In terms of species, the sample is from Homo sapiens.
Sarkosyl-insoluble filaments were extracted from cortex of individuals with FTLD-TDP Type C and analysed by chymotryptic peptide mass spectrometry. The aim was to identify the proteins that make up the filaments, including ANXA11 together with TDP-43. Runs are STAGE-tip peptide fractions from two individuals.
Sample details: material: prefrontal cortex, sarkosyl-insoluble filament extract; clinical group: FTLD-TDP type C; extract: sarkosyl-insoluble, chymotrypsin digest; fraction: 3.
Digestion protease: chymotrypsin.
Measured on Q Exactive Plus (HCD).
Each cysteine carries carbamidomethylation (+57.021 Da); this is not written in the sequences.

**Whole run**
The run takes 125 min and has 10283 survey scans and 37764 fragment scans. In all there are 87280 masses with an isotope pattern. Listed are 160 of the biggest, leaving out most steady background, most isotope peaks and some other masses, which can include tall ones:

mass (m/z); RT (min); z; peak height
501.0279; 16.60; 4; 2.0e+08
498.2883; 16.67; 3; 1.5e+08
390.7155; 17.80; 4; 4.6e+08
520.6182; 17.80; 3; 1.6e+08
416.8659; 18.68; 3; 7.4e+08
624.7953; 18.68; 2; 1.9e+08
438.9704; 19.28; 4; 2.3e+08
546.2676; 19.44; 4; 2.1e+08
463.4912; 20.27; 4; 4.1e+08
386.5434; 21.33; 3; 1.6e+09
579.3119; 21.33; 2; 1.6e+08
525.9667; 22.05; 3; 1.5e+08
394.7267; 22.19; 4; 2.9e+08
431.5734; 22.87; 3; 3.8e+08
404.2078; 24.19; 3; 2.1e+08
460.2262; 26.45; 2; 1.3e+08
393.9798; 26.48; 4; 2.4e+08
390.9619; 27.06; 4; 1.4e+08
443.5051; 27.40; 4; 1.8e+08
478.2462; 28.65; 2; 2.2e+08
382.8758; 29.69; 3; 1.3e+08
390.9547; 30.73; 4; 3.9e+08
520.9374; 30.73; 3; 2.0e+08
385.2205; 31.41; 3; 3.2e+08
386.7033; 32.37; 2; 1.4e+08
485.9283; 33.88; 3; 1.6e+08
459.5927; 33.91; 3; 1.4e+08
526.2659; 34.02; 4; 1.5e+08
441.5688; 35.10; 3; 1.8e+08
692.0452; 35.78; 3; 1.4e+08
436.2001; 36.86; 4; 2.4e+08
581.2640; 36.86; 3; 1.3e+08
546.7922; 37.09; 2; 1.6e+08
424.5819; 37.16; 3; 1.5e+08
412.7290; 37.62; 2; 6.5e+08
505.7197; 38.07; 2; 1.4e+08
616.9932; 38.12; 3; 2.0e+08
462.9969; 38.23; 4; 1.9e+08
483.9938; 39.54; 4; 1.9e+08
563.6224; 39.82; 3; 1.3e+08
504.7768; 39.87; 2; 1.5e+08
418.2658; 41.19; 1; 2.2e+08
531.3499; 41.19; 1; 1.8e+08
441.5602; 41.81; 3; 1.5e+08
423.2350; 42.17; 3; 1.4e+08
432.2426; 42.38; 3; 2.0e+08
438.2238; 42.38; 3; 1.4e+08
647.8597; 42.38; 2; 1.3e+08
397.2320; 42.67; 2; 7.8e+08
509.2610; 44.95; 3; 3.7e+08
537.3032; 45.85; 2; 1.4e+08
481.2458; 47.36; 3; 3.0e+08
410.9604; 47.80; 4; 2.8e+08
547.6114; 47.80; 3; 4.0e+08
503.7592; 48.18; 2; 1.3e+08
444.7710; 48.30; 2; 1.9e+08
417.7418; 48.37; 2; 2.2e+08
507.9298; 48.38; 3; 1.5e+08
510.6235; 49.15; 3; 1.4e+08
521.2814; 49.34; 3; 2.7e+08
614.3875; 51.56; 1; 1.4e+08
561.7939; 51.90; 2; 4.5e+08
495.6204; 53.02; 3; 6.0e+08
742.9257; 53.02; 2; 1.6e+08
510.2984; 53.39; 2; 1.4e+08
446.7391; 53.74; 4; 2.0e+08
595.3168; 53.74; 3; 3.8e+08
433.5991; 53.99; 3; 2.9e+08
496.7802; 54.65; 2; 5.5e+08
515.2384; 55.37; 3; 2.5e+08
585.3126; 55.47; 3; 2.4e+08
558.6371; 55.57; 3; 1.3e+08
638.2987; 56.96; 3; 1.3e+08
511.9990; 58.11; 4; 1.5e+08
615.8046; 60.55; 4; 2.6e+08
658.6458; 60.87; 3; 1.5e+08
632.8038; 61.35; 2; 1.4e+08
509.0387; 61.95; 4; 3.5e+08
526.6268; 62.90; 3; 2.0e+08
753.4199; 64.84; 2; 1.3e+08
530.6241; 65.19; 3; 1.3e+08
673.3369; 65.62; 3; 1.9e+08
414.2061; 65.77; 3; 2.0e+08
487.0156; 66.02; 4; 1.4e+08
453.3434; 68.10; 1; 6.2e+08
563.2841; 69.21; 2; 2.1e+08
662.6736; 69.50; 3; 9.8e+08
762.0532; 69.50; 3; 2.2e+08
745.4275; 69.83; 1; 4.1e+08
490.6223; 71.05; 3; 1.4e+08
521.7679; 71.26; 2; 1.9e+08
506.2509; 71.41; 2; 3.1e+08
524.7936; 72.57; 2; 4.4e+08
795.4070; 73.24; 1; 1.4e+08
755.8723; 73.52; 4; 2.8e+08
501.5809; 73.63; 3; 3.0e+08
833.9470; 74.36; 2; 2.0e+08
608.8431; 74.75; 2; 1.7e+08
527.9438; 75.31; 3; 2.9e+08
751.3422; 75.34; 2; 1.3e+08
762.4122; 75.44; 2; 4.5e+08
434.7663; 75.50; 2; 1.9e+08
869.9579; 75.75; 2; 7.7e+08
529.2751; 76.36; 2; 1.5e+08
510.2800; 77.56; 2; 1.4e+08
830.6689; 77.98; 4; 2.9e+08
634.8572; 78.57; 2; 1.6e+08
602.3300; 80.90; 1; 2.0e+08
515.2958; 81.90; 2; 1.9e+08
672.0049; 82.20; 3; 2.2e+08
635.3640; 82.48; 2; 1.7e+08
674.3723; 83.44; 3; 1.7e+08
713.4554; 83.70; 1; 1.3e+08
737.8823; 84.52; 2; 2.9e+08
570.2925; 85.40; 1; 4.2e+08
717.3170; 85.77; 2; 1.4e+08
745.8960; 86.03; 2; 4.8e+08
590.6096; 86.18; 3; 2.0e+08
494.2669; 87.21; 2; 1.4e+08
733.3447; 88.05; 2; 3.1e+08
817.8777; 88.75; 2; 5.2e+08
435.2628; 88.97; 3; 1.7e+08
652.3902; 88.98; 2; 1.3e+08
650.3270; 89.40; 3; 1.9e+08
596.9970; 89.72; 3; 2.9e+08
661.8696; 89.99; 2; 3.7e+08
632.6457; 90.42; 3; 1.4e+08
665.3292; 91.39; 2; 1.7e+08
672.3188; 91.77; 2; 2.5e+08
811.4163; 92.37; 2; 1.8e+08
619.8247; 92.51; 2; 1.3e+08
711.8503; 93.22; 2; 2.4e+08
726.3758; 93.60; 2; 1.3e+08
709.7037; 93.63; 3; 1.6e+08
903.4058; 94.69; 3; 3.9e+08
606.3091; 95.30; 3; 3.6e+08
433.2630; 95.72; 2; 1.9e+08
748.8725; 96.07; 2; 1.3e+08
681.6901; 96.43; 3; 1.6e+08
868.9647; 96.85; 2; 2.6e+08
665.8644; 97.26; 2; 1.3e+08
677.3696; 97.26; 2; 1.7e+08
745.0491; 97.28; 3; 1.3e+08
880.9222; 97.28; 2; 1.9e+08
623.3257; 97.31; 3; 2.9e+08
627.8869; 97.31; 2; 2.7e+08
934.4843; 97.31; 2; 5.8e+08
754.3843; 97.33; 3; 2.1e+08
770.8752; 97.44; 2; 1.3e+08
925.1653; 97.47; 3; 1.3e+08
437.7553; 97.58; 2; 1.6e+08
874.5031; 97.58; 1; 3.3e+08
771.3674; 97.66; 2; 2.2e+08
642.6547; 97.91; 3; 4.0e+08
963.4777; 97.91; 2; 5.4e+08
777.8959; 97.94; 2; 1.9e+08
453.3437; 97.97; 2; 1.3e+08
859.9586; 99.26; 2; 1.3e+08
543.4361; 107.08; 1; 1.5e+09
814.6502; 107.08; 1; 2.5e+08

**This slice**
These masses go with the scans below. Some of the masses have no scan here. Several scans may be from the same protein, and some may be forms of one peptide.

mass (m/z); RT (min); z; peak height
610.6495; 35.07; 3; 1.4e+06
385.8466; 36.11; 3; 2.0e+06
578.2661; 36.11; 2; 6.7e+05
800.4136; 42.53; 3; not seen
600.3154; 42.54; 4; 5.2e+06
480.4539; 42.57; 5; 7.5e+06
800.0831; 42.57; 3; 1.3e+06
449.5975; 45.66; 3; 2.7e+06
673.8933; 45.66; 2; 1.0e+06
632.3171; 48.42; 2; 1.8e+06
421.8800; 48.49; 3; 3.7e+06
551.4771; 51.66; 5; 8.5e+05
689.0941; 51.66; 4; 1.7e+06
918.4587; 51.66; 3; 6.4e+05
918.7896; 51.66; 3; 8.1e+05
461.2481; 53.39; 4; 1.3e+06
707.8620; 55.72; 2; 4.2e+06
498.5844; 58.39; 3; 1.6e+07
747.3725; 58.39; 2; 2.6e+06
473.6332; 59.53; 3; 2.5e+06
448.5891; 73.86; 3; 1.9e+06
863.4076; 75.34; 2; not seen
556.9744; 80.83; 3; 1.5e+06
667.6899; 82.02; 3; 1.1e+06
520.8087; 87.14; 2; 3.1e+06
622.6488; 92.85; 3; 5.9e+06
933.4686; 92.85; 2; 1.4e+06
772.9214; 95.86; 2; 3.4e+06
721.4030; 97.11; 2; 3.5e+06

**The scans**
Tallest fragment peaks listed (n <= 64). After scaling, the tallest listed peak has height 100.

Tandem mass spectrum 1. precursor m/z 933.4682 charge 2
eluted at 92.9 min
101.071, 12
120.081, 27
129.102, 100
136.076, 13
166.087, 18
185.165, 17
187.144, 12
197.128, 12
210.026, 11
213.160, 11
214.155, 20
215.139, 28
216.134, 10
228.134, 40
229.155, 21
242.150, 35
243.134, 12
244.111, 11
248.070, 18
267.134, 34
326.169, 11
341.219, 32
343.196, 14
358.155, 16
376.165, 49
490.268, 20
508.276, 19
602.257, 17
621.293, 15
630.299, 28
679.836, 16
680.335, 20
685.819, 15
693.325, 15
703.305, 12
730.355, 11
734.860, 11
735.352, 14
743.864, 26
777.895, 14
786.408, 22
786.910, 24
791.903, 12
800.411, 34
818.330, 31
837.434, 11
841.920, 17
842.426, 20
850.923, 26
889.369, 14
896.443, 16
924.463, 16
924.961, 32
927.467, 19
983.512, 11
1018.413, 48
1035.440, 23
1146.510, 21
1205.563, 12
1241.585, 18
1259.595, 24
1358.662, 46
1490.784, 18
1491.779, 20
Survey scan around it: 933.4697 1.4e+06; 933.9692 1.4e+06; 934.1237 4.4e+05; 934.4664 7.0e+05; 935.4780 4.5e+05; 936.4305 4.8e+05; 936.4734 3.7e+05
What each peak is: 166.087 -> y1 +F, 267.134 -> y2 +T, 508.276 -> y4 +QL, 1490.784 -> y13, 216.134 -> b2 +KS, 376.165 -> b3 +C, 602.257 -> b5 +PE, 703.305 -> b6 +T, 818.330 -> b7 +D, 889.369 -> b8 +A, 1018.413 -> b9 +E, 1146.510 -> b10 +K, 1259.595 -> b11 +L, 630.299 -> b11++, 1358.662 -> b12 +V, 679.836 -> b12++, 743.864 -> b13++ +Q, 800.411 -> b14++ +L, 850.923 -> b15++ +T, 490.268 -> y4-H2O, 358.155 -> b3-H2O, 1241.585 -> b11-H2O, 621.293 -> b11-H2O++, 734.860 -> b13-H2O++, 735.352 -> b13-NH3++, 791.903 -> b14-NH3++, 841.920 -> b15-H2O++, 842.426 -> b15-NH3++, 924.463 -> p-H2O++, 924.961 -> p-NH3++, 185.165 -> LV-CO internal, 187.144 -> LT-CO internal, 197.128 -> LT-H2O internal, 213.160 -> LV internal, 214.155 -> QL-CO internal, 215.139 -> LT internal, 228.134 -> VQ internal, 242.150 -> QL internal, 248.070 -> SC internal, 341.219 -> LVQ internal, 343.196 -> QLT internal, 101.071 -> imm. Q, 120.081 -> imm. F, 680.335 -> b12++ isotope, 1491.779 -> y13 isotope
Proposed sequence: KSCPETDAEKLVQLTF, probability 0.99
From: Peroxisomal carnitine O-octanoyltransferase (CROT, Q9UKG9)

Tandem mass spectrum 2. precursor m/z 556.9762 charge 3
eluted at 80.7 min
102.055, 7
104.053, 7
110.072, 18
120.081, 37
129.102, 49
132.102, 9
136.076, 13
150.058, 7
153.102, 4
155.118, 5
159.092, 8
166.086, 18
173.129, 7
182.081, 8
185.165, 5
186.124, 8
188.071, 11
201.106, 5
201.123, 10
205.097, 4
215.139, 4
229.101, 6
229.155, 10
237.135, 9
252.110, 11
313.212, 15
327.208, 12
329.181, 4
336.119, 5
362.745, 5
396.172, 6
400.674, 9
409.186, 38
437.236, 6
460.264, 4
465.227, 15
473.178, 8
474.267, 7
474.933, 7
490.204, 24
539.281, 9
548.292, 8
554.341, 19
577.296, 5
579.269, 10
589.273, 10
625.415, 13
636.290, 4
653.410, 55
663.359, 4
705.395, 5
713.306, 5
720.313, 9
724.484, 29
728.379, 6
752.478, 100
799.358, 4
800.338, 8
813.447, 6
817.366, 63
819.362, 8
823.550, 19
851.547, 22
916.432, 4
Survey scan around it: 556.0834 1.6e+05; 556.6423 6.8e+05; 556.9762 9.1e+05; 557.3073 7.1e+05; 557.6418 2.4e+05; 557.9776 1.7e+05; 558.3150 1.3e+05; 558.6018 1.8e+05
What each peak is: 182.081 -> y1 +Y, 490.204 -> y4 +HNG, 589.273 -> y5 +V, 720.313 -> y6 +M, 817.366 -> y7 +P, 409.186 -> y7++, 916.432 -> y8 +V, 554.341 -> b5, 653.410 -> b6 +V, 327.208 -> b6++, 752.478 -> b7 +V, 851.547 -> b8 +V, 336.119 -> y3-NH3, 473.178 -> y4-NH3, 800.338 -> y7-NH3, 400.674 -> y7-NH3++, 625.415 -> a6, 724.484 -> a7, 823.550 -> a8, 201.106 -> PM-CO internal, 229.101 -> PM internal, 237.135 -> VH internal, 252.110 -> HN internal, 465.227 -> PMVH internal, 579.269 -> PMVHN internal, 636.290 -> PMVHNG internal, 104.053 -> imm. M, 110.072 -> imm. H, 136.076 -> imm. Y
Proposed sequence: LRVQGVVVPMVHNGY as its M+1 isotope, probability 0.99
From: Peroxisomal carnitine O-octanoyltransferase (CROT, Q9UKG9)

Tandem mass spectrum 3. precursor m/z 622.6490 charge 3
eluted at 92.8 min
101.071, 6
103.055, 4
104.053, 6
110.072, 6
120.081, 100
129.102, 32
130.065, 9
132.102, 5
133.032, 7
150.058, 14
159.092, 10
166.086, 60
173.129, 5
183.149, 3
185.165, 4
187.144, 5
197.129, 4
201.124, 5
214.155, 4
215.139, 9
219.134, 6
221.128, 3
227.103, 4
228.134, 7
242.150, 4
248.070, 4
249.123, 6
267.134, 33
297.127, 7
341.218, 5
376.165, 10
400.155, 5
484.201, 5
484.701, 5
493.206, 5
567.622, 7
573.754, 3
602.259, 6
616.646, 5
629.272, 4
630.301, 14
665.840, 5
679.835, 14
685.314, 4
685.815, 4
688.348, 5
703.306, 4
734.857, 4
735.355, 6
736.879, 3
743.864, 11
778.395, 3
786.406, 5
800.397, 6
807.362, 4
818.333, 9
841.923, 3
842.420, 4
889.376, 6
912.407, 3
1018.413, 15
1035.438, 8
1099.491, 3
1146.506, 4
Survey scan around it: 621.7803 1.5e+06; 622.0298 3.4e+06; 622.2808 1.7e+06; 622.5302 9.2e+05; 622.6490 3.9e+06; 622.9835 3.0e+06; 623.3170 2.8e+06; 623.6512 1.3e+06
Same neutral mass as scan 1, at another charge and at about the same time. Recurring here: that scan's b9, b10, b11++, b12++, b13++, b14++, y1 and y2.
What each peak is: 166.086 -> y1 +F, 267.134 -> y2 +T, 376.165 -> b3 +KSC, 602.259 -> b5 +PE, 703.306 -> b6 +T, 818.333 -> b7 +D, 889.376 -> b8 +A, 1018.413 -> b9 +E, 1146.506 -> b10 +K, 573.754 -> b10++, 630.301 -> b11++ +L, 679.835 -> b12++ +V, 743.864 -> b13++ +Q, 800.397 -> b14++ +L, 249.123 -> y2-H2O, 736.879 -> y13-H2O++, 734.857 -> b13-H2O++, 735.355 -> b13-NH3++, 841.923 -> b15-H2O++, 842.420 -> b15-NH3++, 616.646 -> p-H2O+++, 187.144 -> LT-CO internal, 197.129 -> LT-H2O internal, 214.155 -> QL-CO internal, 215.139 -> LT internal, 227.103 -> PE internal, 228.134 -> VQ internal, 242.150 -> QL internal, 248.070 -> SC internal, 341.218 -> LVQ internal, 101.071 -> imm. Q, 120.081 -> imm. F
Proposed sequence: KSCPETDAEKLVQLTF, probability 0.99
From: Peroxisomal carnitine O-octanoyltransferase (CROT, Q9UKG9)

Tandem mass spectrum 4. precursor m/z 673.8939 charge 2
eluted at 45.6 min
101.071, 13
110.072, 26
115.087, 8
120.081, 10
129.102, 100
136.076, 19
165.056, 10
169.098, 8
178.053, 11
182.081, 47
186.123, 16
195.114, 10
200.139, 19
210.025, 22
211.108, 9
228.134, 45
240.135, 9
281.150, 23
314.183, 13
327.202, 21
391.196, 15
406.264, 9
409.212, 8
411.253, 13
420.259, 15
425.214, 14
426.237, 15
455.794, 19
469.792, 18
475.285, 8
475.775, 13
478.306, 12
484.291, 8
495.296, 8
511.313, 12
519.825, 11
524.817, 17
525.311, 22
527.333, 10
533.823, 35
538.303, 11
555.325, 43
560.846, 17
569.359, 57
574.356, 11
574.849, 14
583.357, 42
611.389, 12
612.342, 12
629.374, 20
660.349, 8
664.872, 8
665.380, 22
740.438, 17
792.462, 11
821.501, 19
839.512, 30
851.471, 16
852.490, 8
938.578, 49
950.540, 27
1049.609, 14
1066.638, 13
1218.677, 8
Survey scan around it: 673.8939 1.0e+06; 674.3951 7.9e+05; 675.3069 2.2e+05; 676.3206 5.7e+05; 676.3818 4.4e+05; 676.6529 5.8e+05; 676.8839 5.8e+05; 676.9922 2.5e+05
What each peak is: 182.081 -> y1 +Y, 281.150 -> y2 +V, 409.212 -> y3 +Q, 792.462 -> y7, 1218.677 -> y11, 186.123 -> b2 +KG, 314.183 -> b3 +Q, 555.325 -> b5 +QI, 612.342 -> b6 +G, 740.438 -> b7 +K, 839.512 -> b8 +V, 420.259 -> b8++, 938.578 -> b9 +V, 469.792 -> b9++, 1066.638 -> b10 +Q, 533.823 -> b10++, 583.357 -> b11++ +V, 391.196 -> y3-H2O, 169.098 -> b2-NH3, 425.214 -> b4-NH3, 538.303 -> b5-NH3, 821.501 -> b8-H2O, 411.253 -> b8-H2O++, 1049.609 -> b10-NH3, 524.817 -> b10-H2O++, 525.311 -> b10-NH3++, 574.356 -> b11-H2O++, 574.849 -> b11-NH3++, 527.333 -> a5, 665.380 -> p-NH3++, 200.139 -> VQ-CO internal, 228.134 -> VQ internal, 327.202 -> VVQ internal, 101.071 -> imm. Q, 136.076 -> imm. Y
Proposed sequence: KGQQIGKVVQVY, probability 0.99
From: Ribosomal protein uL24-like (RPL26L1, Q9UNX3) (or a close relative)

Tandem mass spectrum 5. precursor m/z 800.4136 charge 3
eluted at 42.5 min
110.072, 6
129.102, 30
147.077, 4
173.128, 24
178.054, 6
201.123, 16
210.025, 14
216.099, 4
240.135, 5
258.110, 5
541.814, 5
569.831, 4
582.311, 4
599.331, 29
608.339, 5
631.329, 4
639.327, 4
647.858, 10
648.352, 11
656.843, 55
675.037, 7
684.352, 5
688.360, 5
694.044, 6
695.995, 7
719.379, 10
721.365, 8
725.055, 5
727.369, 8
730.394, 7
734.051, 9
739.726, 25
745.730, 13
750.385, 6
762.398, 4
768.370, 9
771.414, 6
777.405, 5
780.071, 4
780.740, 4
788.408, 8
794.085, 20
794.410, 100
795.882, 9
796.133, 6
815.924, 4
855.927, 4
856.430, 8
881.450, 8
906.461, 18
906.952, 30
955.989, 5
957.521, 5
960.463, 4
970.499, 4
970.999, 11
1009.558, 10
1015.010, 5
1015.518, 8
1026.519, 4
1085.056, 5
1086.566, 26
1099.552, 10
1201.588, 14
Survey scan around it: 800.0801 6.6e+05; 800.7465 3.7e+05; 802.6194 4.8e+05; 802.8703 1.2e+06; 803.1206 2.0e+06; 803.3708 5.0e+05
What each peak is: 631.329 -> y5, 730.394 -> y6 +V, 957.521 -> y8 +VQ, 1086.566 -> y9 +E, 1201.588 -> y10 +D, 1015.010 -> y17++, 541.814 -> b9++, 599.331 -> b10++ +D, 656.843 -> b11++ +D, 721.365 -> b12++ +E, 762.398 -> b13-NH3++, 794.085 -> p-H2O+++, 794.410 -> p-NH3+++, 110.072 -> imm. H, 1015.518 -> y17++ isotope
Proposed sequence: NVRSMPIRKDDEVQVVRGHY as its M+1 isotope, probability 0.40
From: Ribosomal protein uL24-like (RPL26L1, Q9UNX3) (or a close relative), if the peptide is right

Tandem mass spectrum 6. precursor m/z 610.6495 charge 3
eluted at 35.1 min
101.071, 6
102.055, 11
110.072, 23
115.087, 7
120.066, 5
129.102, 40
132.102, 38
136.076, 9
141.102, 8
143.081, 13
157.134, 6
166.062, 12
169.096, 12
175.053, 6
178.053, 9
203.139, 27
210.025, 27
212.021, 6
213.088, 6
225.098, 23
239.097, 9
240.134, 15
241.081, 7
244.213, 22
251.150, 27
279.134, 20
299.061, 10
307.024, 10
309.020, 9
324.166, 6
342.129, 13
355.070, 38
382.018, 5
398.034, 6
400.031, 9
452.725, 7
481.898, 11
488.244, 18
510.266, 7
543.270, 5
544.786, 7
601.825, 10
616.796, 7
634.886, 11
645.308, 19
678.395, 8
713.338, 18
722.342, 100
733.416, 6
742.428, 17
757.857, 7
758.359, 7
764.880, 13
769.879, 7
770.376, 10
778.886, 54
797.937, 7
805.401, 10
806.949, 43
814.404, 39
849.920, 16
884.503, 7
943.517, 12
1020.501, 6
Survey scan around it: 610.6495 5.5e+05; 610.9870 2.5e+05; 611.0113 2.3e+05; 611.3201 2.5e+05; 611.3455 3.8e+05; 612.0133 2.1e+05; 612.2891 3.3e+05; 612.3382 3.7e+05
What each peak is: 132.102 -> y1 +L, 203.139 -> y2 +A, 251.150 -> b2 +IH, 1020.501 -> b8, 616.796 -> b10++ +PD, 645.308 -> b11++ +G, 722.342 -> b13++ +PG, 778.886 -> b14++ +I, 814.404 -> b15++ +A, 849.920 -> b16++ +A, 713.338 -> b13-H2O++, 769.879 -> b14-H2O++, 770.376 -> b14-NH3++, 805.401 -> b15-H2O++, 115.087 -> AA-CO internal, 143.081 -> AA internal, 213.088 -> PD internal, 225.098 -> HS internal, 342.129 -> EPD internal, 102.055 -> imm. E, 110.072 -> imm. H
Proposed sequence: IHKKCHSEPDGPGIAAL, probability 0.99
From: Peroxisomal carnitine O-octanoyltransferase (CROT, Q9UKG9)

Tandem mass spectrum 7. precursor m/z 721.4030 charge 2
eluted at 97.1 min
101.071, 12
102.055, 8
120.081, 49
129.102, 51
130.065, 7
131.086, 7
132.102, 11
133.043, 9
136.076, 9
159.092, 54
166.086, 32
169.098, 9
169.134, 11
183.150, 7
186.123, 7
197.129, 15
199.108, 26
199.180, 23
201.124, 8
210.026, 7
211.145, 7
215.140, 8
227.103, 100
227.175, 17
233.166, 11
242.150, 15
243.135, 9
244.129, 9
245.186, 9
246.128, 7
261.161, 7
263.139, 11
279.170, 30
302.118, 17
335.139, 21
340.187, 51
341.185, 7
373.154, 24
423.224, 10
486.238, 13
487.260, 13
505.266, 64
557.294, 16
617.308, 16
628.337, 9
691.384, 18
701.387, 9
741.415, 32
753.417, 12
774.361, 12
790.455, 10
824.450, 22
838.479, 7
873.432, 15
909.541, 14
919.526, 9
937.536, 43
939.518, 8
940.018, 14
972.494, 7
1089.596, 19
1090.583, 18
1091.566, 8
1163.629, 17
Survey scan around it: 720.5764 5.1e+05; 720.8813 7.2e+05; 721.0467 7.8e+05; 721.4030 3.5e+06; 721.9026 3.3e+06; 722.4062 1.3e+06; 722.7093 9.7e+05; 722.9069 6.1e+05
What each peak is: 166.086 -> y1 +F, 279.170 -> y2 +L, 505.266 -> y4 +PE, 701.387 -> y6 +PV, 741.415 -> b7, 937.536 -> b9 +PV, 1163.629 -> b11 +PE, 261.161 -> y2-H2O, 487.260 -> y4-H2O, 919.526 -> b9-H2O, 909.541 -> a9, 340.187 -> PEL internal, 423.224 -> PVPE internal, 102.055 -> imm. E, 120.081 -> imm. F
Proposed sequence: IAKEEGLPVPELF, probability 0.99
From: Peroxisomal carnitine O-octanoyltransferase (CROT, Q9UKG9)

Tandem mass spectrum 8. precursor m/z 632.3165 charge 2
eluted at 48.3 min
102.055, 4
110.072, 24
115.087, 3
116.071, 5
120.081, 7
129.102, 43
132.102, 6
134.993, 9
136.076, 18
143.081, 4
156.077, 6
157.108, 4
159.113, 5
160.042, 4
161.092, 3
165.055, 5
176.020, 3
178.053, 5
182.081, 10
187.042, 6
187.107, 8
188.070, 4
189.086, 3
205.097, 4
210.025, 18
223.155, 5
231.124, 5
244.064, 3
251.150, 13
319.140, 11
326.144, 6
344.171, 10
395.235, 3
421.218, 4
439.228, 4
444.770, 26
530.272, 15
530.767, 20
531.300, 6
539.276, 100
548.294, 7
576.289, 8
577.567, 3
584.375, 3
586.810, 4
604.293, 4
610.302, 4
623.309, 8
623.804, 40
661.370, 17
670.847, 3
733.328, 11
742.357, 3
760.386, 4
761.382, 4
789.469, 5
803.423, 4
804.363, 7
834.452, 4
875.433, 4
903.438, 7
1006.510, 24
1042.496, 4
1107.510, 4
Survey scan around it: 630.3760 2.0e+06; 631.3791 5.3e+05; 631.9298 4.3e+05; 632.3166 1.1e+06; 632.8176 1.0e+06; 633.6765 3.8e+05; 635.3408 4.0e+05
What each peak is: 205.097 -> y1 +W, 531.300 -> y4 +AVR, 1107.510 -> y9, 604.293 -> b5, 733.328 -> b6 +E, 804.363 -> b7 +A, 903.438 -> b8 +V, 530.272 -> b9++ +R, 344.171 -> y2-NH3, 1042.496 -> b9-NH3, 576.289 -> a5, 875.433 -> a8, 623.309 -> p-H2O++, 623.804 -> p-NH3++, 102.055 -> imm. E
Proposed sequence: RSCTVEAVRW, probability 0.95
From: Peroxisomal carnitine O-octanoyltransferase (CROT, Q9UKG9)

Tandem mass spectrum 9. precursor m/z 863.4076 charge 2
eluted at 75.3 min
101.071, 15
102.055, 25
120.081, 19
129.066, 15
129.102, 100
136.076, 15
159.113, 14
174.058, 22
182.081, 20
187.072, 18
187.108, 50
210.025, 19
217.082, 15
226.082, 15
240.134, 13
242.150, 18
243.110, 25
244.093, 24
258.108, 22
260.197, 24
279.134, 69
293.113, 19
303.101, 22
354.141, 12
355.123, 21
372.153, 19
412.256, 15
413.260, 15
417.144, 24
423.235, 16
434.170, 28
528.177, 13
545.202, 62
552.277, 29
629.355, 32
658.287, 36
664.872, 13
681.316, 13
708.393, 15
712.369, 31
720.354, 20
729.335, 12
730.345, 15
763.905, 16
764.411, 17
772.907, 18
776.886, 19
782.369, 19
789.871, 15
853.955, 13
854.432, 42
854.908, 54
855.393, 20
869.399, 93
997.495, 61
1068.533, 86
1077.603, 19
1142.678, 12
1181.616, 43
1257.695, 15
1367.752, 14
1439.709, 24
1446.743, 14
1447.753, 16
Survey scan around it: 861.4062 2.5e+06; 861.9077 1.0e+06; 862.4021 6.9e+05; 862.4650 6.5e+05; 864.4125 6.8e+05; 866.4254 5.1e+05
What each peak is: 423.235 -> y3 +RTF, 552.277 -> y4 +E, 681.316 -> y5 +E, 782.369 -> y6 +T, 869.399 -> y7 +S, 997.495 -> y8 +K, 1068.533 -> y9 +A, 1181.616 -> y10 +L, 712.369 -> y12++ +NQ, 776.886 -> y13++ +E, 174.058 -> b1 +[+42.0106]-M, 303.101 -> b2 +E, 417.144 -> b3 +N, 545.202 -> b4 +Q, 658.287 -> b5 +L, 730.345 -> b12++, 528.177 -> b4-NH3, 226.082 -> EN-H2O internal, 242.150 -> QL internal, 243.110 -> NQ internal, 244.093 -> EN internal, 354.141 -> ENQ-H2O internal, 372.153 -> ENQ internal, 101.071 -> imm. Q, 102.055 -> imm. E, 120.081 -> imm. F
Proposed sequence: [+42.0106]-MENQLAKSTEERTF, probability 0.99
From: Peroxisomal carnitine O-octanoyltransferase (CROT, Q9UKG9)

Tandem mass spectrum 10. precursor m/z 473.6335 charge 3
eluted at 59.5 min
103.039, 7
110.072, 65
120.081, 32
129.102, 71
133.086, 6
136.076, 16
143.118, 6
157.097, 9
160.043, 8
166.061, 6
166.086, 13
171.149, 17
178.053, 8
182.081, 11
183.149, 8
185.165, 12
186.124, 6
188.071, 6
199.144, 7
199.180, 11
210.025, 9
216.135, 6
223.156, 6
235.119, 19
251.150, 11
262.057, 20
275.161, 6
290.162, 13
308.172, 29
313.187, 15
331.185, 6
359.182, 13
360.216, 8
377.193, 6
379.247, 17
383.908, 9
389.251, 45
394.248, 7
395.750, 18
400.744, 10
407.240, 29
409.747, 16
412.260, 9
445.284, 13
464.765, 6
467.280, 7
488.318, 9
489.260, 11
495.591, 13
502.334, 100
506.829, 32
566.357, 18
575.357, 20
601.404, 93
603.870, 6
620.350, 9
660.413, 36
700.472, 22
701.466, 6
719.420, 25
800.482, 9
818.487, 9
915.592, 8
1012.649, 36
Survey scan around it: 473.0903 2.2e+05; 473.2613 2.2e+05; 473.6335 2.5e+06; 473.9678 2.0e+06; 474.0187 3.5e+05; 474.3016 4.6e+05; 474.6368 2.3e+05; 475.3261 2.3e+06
What each peak is: 389.251 -> y3 +TRL, 502.334 -> y4 +I, 601.404 -> y5 +V, 700.472 -> y6 +V, 915.592 -> y8 +SK, 1012.649 -> y9 +P, 506.829 -> y9++, 575.357 -> y10++ +H, 383.908 -> y10+++, 660.413 -> y12++ +GI, 157.097 -> b2 +VG, 407.240 -> b4 +IH, 719.420 -> b7 +PSK, 360.216 -> b7++, 818.487 -> b8 +V, 409.747 -> b8++, 186.124 -> y3-H2O++, 800.482 -> b8-H2O, 400.744 -> b8-H2O++, 129.102 -> a2, 379.247 -> a4, 171.149 -> VV-CO internal, 199.144 -> VV internal, 216.135 -> SK internal, 223.156 -> IH-CO internal, 235.119 -> HP internal, 251.150 -> IH internal, 308.172 -> GIH internal, 313.187 -> PSK internal, 110.072 -> imm. H
Proposed sequence: VGIHPSKVVITRL, probability 0.99
From: Ribosomal protein uL24-like (RPL26L1, Q9UNX3) (or a close relative)

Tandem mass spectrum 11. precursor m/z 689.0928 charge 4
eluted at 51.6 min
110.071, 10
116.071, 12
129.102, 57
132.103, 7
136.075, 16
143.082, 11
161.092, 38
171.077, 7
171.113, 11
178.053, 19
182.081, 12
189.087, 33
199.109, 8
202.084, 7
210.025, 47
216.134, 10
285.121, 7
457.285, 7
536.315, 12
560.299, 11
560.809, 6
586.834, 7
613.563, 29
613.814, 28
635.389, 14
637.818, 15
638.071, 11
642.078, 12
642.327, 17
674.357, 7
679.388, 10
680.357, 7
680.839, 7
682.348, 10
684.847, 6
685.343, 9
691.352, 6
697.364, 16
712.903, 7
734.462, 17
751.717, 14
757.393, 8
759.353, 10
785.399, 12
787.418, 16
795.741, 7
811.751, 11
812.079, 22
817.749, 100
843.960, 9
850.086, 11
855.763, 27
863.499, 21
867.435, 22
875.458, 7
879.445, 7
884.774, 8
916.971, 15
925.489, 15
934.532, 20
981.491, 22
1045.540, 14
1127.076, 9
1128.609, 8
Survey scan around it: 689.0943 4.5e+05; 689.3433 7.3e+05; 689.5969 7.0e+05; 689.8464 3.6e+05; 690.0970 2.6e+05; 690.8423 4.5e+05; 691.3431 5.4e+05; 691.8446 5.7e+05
What each peak is: 182.081 -> y1 +Y, 536.315 -> y4 +RVV, 635.389 -> y5 +V, 734.462 -> y6 +V, 863.499 -> y7 +E, 934.532 -> y8 +A, 1128.609 -> y10 +GH, 679.388 -> y12++ +KT, 787.418 -> y14++ +SE, 867.435 -> y15++ +C, 916.971 -> y16++ +V, 981.491 -> y17++ +E, 1045.540 -> y18++ +K, 697.364 -> y18+++, 1127.076 -> y19++ +Y, 751.717 -> y19+++, 785.399 -> y20+++ +T, 817.749 -> y21+++ +P, 613.563 -> y21++++, 855.763 -> y22+++ +N, 642.078 -> y22++++, 884.774 -> y23+++ +S, 189.087 -> b2 +TS, 171.077 -> b2-H2O, 285.121 -> b3-H2O, 161.092 -> a2, 171.113 -> PT-CO internal, 199.109 -> PT internal, 202.084 -> SN internal, 110.071 -> imm. H, 136.075 -> imm. Y, 613.814 -> y21++++ isotope, 642.327 -> y22++++ isotope
Proposed sequence: TSNPTYKEVCSEKTGHAEVVRVVY, probability 0.99
From: Mitochondrial peptide methionine sulfoxide reductase (MSRA, Q9UJ68)

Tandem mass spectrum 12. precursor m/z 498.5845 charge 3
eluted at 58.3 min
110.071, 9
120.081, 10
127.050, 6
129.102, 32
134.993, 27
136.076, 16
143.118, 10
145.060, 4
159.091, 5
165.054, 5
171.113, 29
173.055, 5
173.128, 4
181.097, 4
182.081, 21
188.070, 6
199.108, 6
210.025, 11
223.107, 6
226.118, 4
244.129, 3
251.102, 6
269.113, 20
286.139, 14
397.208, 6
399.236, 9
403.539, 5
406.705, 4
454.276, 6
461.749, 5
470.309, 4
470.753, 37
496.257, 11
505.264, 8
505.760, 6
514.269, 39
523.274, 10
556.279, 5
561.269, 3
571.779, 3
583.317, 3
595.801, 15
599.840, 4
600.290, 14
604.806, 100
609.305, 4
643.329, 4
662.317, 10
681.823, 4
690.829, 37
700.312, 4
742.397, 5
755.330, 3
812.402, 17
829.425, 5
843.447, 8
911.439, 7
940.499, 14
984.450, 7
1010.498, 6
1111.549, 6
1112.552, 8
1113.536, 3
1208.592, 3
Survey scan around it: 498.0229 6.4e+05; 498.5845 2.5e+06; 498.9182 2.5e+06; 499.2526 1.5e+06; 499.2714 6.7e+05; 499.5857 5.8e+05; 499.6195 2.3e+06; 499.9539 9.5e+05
What each peak is: 182.081 -> y1 +Y, 269.113 -> y2 +S, 397.208 -> y3 +K, 199.108 -> y3++, 755.330 -> y6 +WGD, 911.439 -> y7 +R, 1010.498 -> y8 +V, 505.760 -> y8++, 1111.549 -> y9 +T, 556.279 -> y9++, 1208.592 -> y10 +P, 604.806 -> y10++, 403.539 -> y10+++, 662.317 -> y11++ +D, 690.829 -> y12++ +G, 171.113 -> b2 +IG, 286.139 -> b3 +D, 251.102 -> y2-H2O, 595.801 -> y10-H2O++, 681.823 -> y12-H2O++, 143.118 -> a2, 145.060 -> GD-CO internal, 173.055 -> GD internal, 244.129 -> DK internal, 454.276 -> PTVR internal, 136.076 -> imm. Y, 159.091 -> imm. W, 1112.552 -> y9 isotope
Proposed sequence: IGDPTVRWGDKSY, probability 0.99
From: Peroxisomal carnitine O-octanoyltransferase (CROT, Q9UKG9)

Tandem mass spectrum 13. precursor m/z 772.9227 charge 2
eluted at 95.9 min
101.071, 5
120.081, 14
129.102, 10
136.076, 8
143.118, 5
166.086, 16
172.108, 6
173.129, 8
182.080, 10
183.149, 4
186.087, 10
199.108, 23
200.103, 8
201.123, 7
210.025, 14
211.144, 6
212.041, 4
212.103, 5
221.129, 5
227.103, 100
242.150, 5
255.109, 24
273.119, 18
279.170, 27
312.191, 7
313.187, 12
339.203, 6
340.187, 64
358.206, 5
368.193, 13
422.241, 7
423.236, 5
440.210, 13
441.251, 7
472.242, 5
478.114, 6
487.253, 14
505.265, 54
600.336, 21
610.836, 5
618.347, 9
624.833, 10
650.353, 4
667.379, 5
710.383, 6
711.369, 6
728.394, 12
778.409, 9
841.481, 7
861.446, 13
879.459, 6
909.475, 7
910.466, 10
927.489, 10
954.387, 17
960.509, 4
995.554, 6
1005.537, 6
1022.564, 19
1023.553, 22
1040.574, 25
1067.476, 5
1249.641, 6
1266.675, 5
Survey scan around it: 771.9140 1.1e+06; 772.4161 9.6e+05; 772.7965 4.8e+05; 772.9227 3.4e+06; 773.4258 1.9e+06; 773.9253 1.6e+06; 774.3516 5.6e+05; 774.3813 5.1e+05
What each peak is: no ion series assigned
Proposed sequence: no peptide assigned

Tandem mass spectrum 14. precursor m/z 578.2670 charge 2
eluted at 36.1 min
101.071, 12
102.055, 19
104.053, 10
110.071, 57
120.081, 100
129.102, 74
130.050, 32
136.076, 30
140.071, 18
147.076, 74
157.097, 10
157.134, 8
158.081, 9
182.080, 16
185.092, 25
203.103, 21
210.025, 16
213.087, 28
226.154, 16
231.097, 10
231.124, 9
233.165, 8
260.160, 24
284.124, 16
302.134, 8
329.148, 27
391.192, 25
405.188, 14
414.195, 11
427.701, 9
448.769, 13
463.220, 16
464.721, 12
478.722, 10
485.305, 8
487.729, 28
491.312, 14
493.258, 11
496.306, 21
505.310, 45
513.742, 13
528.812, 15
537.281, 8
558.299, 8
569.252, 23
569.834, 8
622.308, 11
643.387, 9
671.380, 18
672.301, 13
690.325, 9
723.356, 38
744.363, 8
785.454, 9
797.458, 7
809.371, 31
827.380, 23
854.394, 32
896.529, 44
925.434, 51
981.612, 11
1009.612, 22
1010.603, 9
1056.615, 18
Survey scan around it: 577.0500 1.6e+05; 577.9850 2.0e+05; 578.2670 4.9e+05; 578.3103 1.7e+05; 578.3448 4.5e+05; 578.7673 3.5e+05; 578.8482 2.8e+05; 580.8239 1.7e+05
What each peak is: 182.080 -> y1 +Y, 329.148 -> y2 +F, 622.308 -> y4 +RH, 723.356 -> y5 +T, 854.394 -> y6 +M, 427.701 -> y6++, 925.434 -> y7 +A, 463.220 -> y7++, 513.742 -> y8++ +T, 231.097 -> b2 +ET, 302.134 -> b3 +A, 690.325 -> b6 +MTR, 827.380 -> b7 +H, 414.195 -> b7++, 487.729 -> b8++ +F, 213.087 -> b2-H2O, 284.124 -> b3-H2O, 809.371 -> b7-H2O, 405.188 -> b7-H2O++, 478.722 -> b8-H2O++, 102.055 -> a1, 203.103 -> a2, 104.053 -> imm. M, 110.071 -> imm. H, 120.081 -> imm. F, 136.076 -> imm. Y
Proposed sequence: ETAMTRHFY, probability 0.99
From: Peroxisomal carnitine O-octanoyltransferase (CROT, Q9UKG9)

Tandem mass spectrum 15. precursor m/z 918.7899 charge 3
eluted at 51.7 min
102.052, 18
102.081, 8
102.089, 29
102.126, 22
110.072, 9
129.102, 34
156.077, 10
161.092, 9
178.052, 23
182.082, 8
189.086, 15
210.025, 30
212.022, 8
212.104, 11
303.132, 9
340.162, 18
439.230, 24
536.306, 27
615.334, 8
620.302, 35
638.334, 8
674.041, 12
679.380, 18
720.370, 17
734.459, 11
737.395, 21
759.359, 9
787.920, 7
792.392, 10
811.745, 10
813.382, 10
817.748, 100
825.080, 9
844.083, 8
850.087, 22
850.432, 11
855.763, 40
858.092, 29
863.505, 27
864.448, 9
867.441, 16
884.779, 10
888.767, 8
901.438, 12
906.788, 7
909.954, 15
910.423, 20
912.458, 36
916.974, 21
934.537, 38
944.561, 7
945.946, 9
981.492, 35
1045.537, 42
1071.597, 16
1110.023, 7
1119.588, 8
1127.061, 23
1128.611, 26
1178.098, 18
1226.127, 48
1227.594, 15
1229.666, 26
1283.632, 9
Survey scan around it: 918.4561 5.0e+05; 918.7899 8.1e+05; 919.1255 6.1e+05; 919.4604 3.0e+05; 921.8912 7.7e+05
What each peak is: 182.082 -> y1 +Y, 734.459 -> y6, 863.505 -> y7 +E, 934.537 -> y8 +A, 1071.597 -> y9 +H, 536.306 -> y9++, 1128.611 -> y10 +G, 1229.666 -> y11 +T, 615.334 -> y11++, 679.380 -> y12++ +K, 867.441 -> y15++ +CSE, 916.974 -> y16++ +V, 981.492 -> y17++ +E, 1045.537 -> y18++ +K, 1127.061 -> y19++ +Y, 1226.127 -> y21++ +PT, 817.748 -> y21+++, 855.763 -> y22+++ +N, 884.779 -> y23+++ +S, 189.086 -> b2 +TS, 303.132 -> b3 +N, 792.392 -> b7, 813.382 -> b14++, 910.423 -> b16++ +GH, 945.946 -> b17++ +A, 161.092 -> a2, 912.458 -> p-H2O+++, 212.104 -> NP internal, 110.072 -> imm. H
Proposed sequence: TSNPTYKEVCSEKTGHAEVVRVVY as its M+1 isotope, probability 0.99
From: Mitochondrial peptide methionine sulfoxide reductase (MSRA, Q9UJ68)

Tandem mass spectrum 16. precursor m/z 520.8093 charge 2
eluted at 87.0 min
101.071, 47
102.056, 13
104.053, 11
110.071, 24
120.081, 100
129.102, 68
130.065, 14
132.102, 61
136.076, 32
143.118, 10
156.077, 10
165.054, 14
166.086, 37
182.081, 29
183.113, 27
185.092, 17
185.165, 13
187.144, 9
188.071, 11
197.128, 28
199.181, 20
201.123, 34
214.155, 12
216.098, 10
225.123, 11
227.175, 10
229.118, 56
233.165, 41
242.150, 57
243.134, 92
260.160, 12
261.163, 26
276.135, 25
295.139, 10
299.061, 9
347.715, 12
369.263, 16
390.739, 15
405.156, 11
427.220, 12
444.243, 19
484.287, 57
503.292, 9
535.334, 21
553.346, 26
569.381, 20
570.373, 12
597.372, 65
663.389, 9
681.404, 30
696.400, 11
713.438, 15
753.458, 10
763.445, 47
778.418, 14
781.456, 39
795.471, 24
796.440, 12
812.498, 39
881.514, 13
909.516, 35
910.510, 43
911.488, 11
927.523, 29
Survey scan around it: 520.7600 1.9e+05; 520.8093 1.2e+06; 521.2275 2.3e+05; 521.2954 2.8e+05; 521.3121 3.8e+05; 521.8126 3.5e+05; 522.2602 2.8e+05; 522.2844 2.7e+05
What each peak is: 132.102 -> y1 +L, 260.160 -> y2 +Q, 444.243 -> y4 +PS, 812.498 -> y7 +VRI, 927.523 -> y8 +D, 229.118 -> b2 +LD, 484.287 -> b4 +VR, 597.372 -> b5 +I, 347.715 -> b6++ +P, 781.456 -> b7 +S, 909.516 -> b8 +Q, 242.150 -> y2-H2O, 243.134 -> y2-NH3, 427.220 -> y4-NH3, 696.400 -> y6-NH3, 795.471 -> y7-NH3, 763.445 -> b7-H2O, 201.123 -> a2, 753.458 -> a7, 881.514 -> a8, 185.092 -> PS internal, 216.098 -> SQ internal, 369.263 -> VRI internal, 101.071 -> imm. Q
Proposed sequence: LDVRIPSQL, probability 0.99
From: Peroxisomal carnitine O-octanoyltransferase (CROT, Q9UKG9)

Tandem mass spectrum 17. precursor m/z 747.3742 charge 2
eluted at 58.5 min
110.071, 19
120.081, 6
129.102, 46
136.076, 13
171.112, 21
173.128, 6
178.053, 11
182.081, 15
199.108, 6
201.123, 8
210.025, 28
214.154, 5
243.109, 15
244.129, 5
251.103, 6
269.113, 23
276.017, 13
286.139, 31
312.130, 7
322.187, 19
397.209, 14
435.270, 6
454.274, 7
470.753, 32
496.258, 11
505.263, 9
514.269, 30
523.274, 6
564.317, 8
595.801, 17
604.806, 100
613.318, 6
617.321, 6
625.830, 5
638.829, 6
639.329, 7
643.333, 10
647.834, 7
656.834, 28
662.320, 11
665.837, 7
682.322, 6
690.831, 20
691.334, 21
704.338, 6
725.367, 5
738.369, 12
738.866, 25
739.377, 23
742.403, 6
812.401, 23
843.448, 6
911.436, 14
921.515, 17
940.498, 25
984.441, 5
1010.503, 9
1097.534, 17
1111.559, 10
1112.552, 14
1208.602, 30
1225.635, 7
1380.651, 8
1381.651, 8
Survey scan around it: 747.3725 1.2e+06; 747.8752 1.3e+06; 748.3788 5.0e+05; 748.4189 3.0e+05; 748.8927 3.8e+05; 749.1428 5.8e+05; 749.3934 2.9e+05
The same neutral mass as scan 12, at another charge and at about the same time. Shared peaks include scan 12's y3, y7, y8, y9, y10, y10++, y11++ and y12++.
What each peak is: 182.081 -> y1 +Y, 269.113 -> y2 +S, 397.209 -> y3 +K, 911.436 -> y7, 1010.503 -> y8 +V, 1111.559 -> y9 +T, 1208.602 -> y10 +P, 604.806 -> y10++, 662.320 -> y11++ +D, 1380.651 -> y12 +G, 690.831 -> y12++, 171.112 -> b2 +IG, 286.139 -> b3 +D, 1097.534 -> b10, 1225.635 -> b11 +K, 613.318 -> b11++, 656.834 -> b12++ +S, 251.103 -> y2-H2O, 595.801 -> y10-H2O++, 682.322 -> y12-NH3++, 647.834 -> b12-H2O++, 738.369 -> p-H2O++, 173.128 -> TV-CO internal, 199.108 -> PT internal, 201.123 -> TV internal, 244.129 -> DK internal, 454.274 -> PTVR internal, 136.076 -> imm. Y, 691.334 -> y12++ isotope, 1381.651 -> y12 isotope
Proposed sequence: IGDPTVRWGDKSY, probability 0.99
From: Peroxisomal carnitine O-octanoyltransferase (CROT, Q9UKG9)

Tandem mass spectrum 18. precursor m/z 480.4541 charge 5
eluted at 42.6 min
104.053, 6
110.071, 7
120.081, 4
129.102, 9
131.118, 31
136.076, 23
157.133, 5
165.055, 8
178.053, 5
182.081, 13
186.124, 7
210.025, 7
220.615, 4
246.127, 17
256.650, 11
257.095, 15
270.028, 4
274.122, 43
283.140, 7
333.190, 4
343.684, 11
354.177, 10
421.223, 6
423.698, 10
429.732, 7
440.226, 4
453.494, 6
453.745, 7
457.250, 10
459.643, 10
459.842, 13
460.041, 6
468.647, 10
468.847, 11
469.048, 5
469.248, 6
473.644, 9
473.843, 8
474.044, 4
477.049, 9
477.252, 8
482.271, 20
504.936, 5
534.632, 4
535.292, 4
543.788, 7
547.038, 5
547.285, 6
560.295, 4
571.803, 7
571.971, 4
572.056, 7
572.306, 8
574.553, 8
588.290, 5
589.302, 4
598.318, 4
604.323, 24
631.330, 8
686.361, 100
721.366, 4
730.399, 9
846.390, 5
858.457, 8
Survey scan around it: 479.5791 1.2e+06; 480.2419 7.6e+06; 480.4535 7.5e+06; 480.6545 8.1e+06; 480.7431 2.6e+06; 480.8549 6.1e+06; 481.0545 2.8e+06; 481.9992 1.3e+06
What each peak is: 182.081 -> y1 +Y, 631.330 -> y5, 730.399 -> y6 +V, 858.457 -> y7 +Q, 429.732 -> y7++, 543.788 -> y9++ +EV, 571.971 -> y14+++, 604.323 -> y15+++ +P, 457.250 -> b4, 588.290 -> b5 +M, 721.366 -> b12++, 421.223 -> y7-NH3++, 440.226 -> b4-NH3, 220.615 -> b4-NH3++, 186.124 -> a2, 560.295 -> a5, 477.049 -> p-NH3^5, 104.053 -> imm. M, 110.071 -> imm. H, 136.076 -> imm. Y, 477.252 -> p-NH3^5 isotope
Proposed sequence: NVRSMPIRKDDEVQVVRGHY, probability 0.90
From: Ribosomal protein uL24-like (RPL26L1, Q9UNX3) (or a close relative)

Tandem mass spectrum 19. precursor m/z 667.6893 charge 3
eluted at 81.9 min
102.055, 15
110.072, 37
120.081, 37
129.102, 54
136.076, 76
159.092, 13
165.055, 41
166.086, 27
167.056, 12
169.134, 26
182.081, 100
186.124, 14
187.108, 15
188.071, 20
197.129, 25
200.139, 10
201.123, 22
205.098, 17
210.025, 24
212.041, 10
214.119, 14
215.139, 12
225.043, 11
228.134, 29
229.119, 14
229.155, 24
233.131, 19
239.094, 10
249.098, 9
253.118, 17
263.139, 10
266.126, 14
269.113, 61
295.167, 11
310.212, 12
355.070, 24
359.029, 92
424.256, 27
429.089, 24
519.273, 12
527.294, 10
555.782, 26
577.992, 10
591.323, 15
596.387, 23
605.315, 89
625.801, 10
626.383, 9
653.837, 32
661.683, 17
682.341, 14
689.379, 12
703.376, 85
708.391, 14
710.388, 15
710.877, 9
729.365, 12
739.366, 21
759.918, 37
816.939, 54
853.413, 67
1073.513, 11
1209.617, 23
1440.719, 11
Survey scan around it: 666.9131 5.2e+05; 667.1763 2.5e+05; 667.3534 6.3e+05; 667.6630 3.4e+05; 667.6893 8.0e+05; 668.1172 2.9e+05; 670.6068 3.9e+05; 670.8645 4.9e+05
What each peak is: 182.081 -> y1 +Y, 269.113 -> y2 +S, 555.782 -> b11++, 1209.617 -> b12 +V, 605.315 -> b12++, 653.837 -> b13++ +P, 703.376 -> b14++ +V, 759.918 -> b15++ +L, 816.939 -> b16++ +N, 661.683 -> p-NH3+++, 310.212 -> PVL internal, 424.256 -> PVLN internal, 102.055 -> imm. E, 136.076 -> imm. Y
Proposed sequence: AGRLKPDEGGEVPVLNVSY as its M+1 isotope, probability 0.90
From: ATP-binding cassette sub-family E member 1 (ABCE1, P61221)

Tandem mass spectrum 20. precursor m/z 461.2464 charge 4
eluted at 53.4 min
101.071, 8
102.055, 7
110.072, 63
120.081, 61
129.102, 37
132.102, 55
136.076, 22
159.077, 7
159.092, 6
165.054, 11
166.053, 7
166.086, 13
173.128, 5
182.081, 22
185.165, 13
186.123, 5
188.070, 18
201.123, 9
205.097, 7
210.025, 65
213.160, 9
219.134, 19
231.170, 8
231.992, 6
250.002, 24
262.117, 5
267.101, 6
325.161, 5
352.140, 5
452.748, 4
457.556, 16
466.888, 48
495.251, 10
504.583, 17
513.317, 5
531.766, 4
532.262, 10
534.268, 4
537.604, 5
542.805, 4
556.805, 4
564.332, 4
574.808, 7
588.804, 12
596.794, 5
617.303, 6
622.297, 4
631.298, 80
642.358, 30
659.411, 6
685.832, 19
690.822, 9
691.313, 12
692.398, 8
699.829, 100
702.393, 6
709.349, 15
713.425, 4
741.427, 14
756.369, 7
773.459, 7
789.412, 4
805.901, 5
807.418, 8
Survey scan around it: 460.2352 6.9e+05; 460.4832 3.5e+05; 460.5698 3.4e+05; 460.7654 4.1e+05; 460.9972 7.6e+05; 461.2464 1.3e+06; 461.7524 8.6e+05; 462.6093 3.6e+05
What each peak is: 132.102 -> y1 +L, 231.170 -> y2 +V, 534.268 -> b4, 631.298 -> b11++, 699.829 -> b12++ +H, 466.888 -> b12+++, 756.369 -> b13++ +I, 504.583 -> b13+++, 805.901 -> b14++ +V, 537.604 -> b14+++, 213.160 -> y2-H2O, 622.297 -> b11-H2O++, 690.822 -> b12-H2O++, 691.313 -> b12-NH3++, 102.055 -> imm. E, 110.072 -> imm. H, 120.081 -> imm. F
Proposed sequence: FRTESEGRSPNHIVVL as its M+1 isotope, probability 0.90
From: Peroxisomal carnitine O-octanoyltransferase (CROT, Q9UKG9)

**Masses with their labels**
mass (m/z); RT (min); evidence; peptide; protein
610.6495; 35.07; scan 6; IHKKCHSEPDGPGIAAL; CROT
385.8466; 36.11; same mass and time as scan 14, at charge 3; ETAMTRHFY; CROT
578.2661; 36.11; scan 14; ETAMTRHFY; CROT
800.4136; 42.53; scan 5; NVRSMPIRKDDEVQVVRGHY as its M+1 isotope (only a guess); RPL26L1 (or a close relative), if the peptide is right
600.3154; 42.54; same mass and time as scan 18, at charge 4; NVRSMPIRKDDEVQVVRGHY; RPL26L1 (or a close relative)
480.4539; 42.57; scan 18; NVRSMPIRKDDEVQVVRGHY; RPL26L1 (or a close relative)
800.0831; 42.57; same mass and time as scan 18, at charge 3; NVRSMPIRKDDEVQVVRGHY; RPL26L1 (or a close relative)
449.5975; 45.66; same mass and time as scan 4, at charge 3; KGQQIGKVVQVY; RPL26L1 (or a close relative)
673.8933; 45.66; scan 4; KGQQIGKVVQVY; RPL26L1 (or a close relative)
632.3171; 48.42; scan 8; RSCTVEAVRW; CROT
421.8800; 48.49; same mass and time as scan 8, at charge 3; RSCTVEAVRW; CROT
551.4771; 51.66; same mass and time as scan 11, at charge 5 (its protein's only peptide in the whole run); TSNPTYKEVCSEKTGHAEVVRVVY; MSRA (rests on one peptide)
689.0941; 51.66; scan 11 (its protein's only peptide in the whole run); TSNPTYKEVCSEKTGHAEVVRVVY; MSRA (rests on one peptide)
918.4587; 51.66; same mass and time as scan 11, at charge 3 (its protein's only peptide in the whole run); TSNPTYKEVCSEKTGHAEVVRVVY; MSRA (rests on one peptide)
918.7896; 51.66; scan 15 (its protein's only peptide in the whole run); TSNPTYKEVCSEKTGHAEVVRVVY as its M+1 isotope; MSRA (rests on one peptide)
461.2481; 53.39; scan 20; FRTESEGRSPNHIVVL as its M+1 isotope; CROT
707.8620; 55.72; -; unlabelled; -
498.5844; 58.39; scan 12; IGDPTVRWGDKSY; CROT
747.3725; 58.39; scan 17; IGDPTVRWGDKSY; CROT
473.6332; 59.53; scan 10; VGIHPSKVVITRL; RPL26L1 (or a close relative)
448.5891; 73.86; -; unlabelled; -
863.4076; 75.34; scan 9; [+42.0106]-MENQLAKSTEERTF; CROT
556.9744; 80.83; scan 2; LRVQGVVVPMVHNGY as its M+1 isotope; CROT
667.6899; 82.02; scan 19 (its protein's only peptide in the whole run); AGRLKPDEGGEVPVLNVSY as its M+1 isotope; ABCE1 (rests on one peptide)
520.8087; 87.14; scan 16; LDVRIPSQL; CROT
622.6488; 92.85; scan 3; KSCPETDAEKLVQLTF; CROT
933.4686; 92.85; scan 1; KSCPETDAEKLVQLTF; CROT
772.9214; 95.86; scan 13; unlabelled; -
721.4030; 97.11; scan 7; IAKEEGLPVPELF; CROT

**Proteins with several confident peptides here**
- Scans 1, 2, 3, 6, 7, 8, 9, 12, 14, 16, 17 and 20: 10 peptides of Peroxisomal carnitine O-octanoyltransferase (CROT, Q9UKG9). These scans cover residues 1-14, 91-99, 180-195, 224-240, 299-311, 440-448, 456-465, 513-525, 549-563 and 582-597 of its 612 residues.
- Scans 4, 10 and 18: 3 peptides of Ribosomal protein uL24-like (RPL26L1, Q9UNX3). These scans cover residues 43-74 and 97-109 of its 145 residues. Each could also come from a close relative. Scan 5 may belong here too.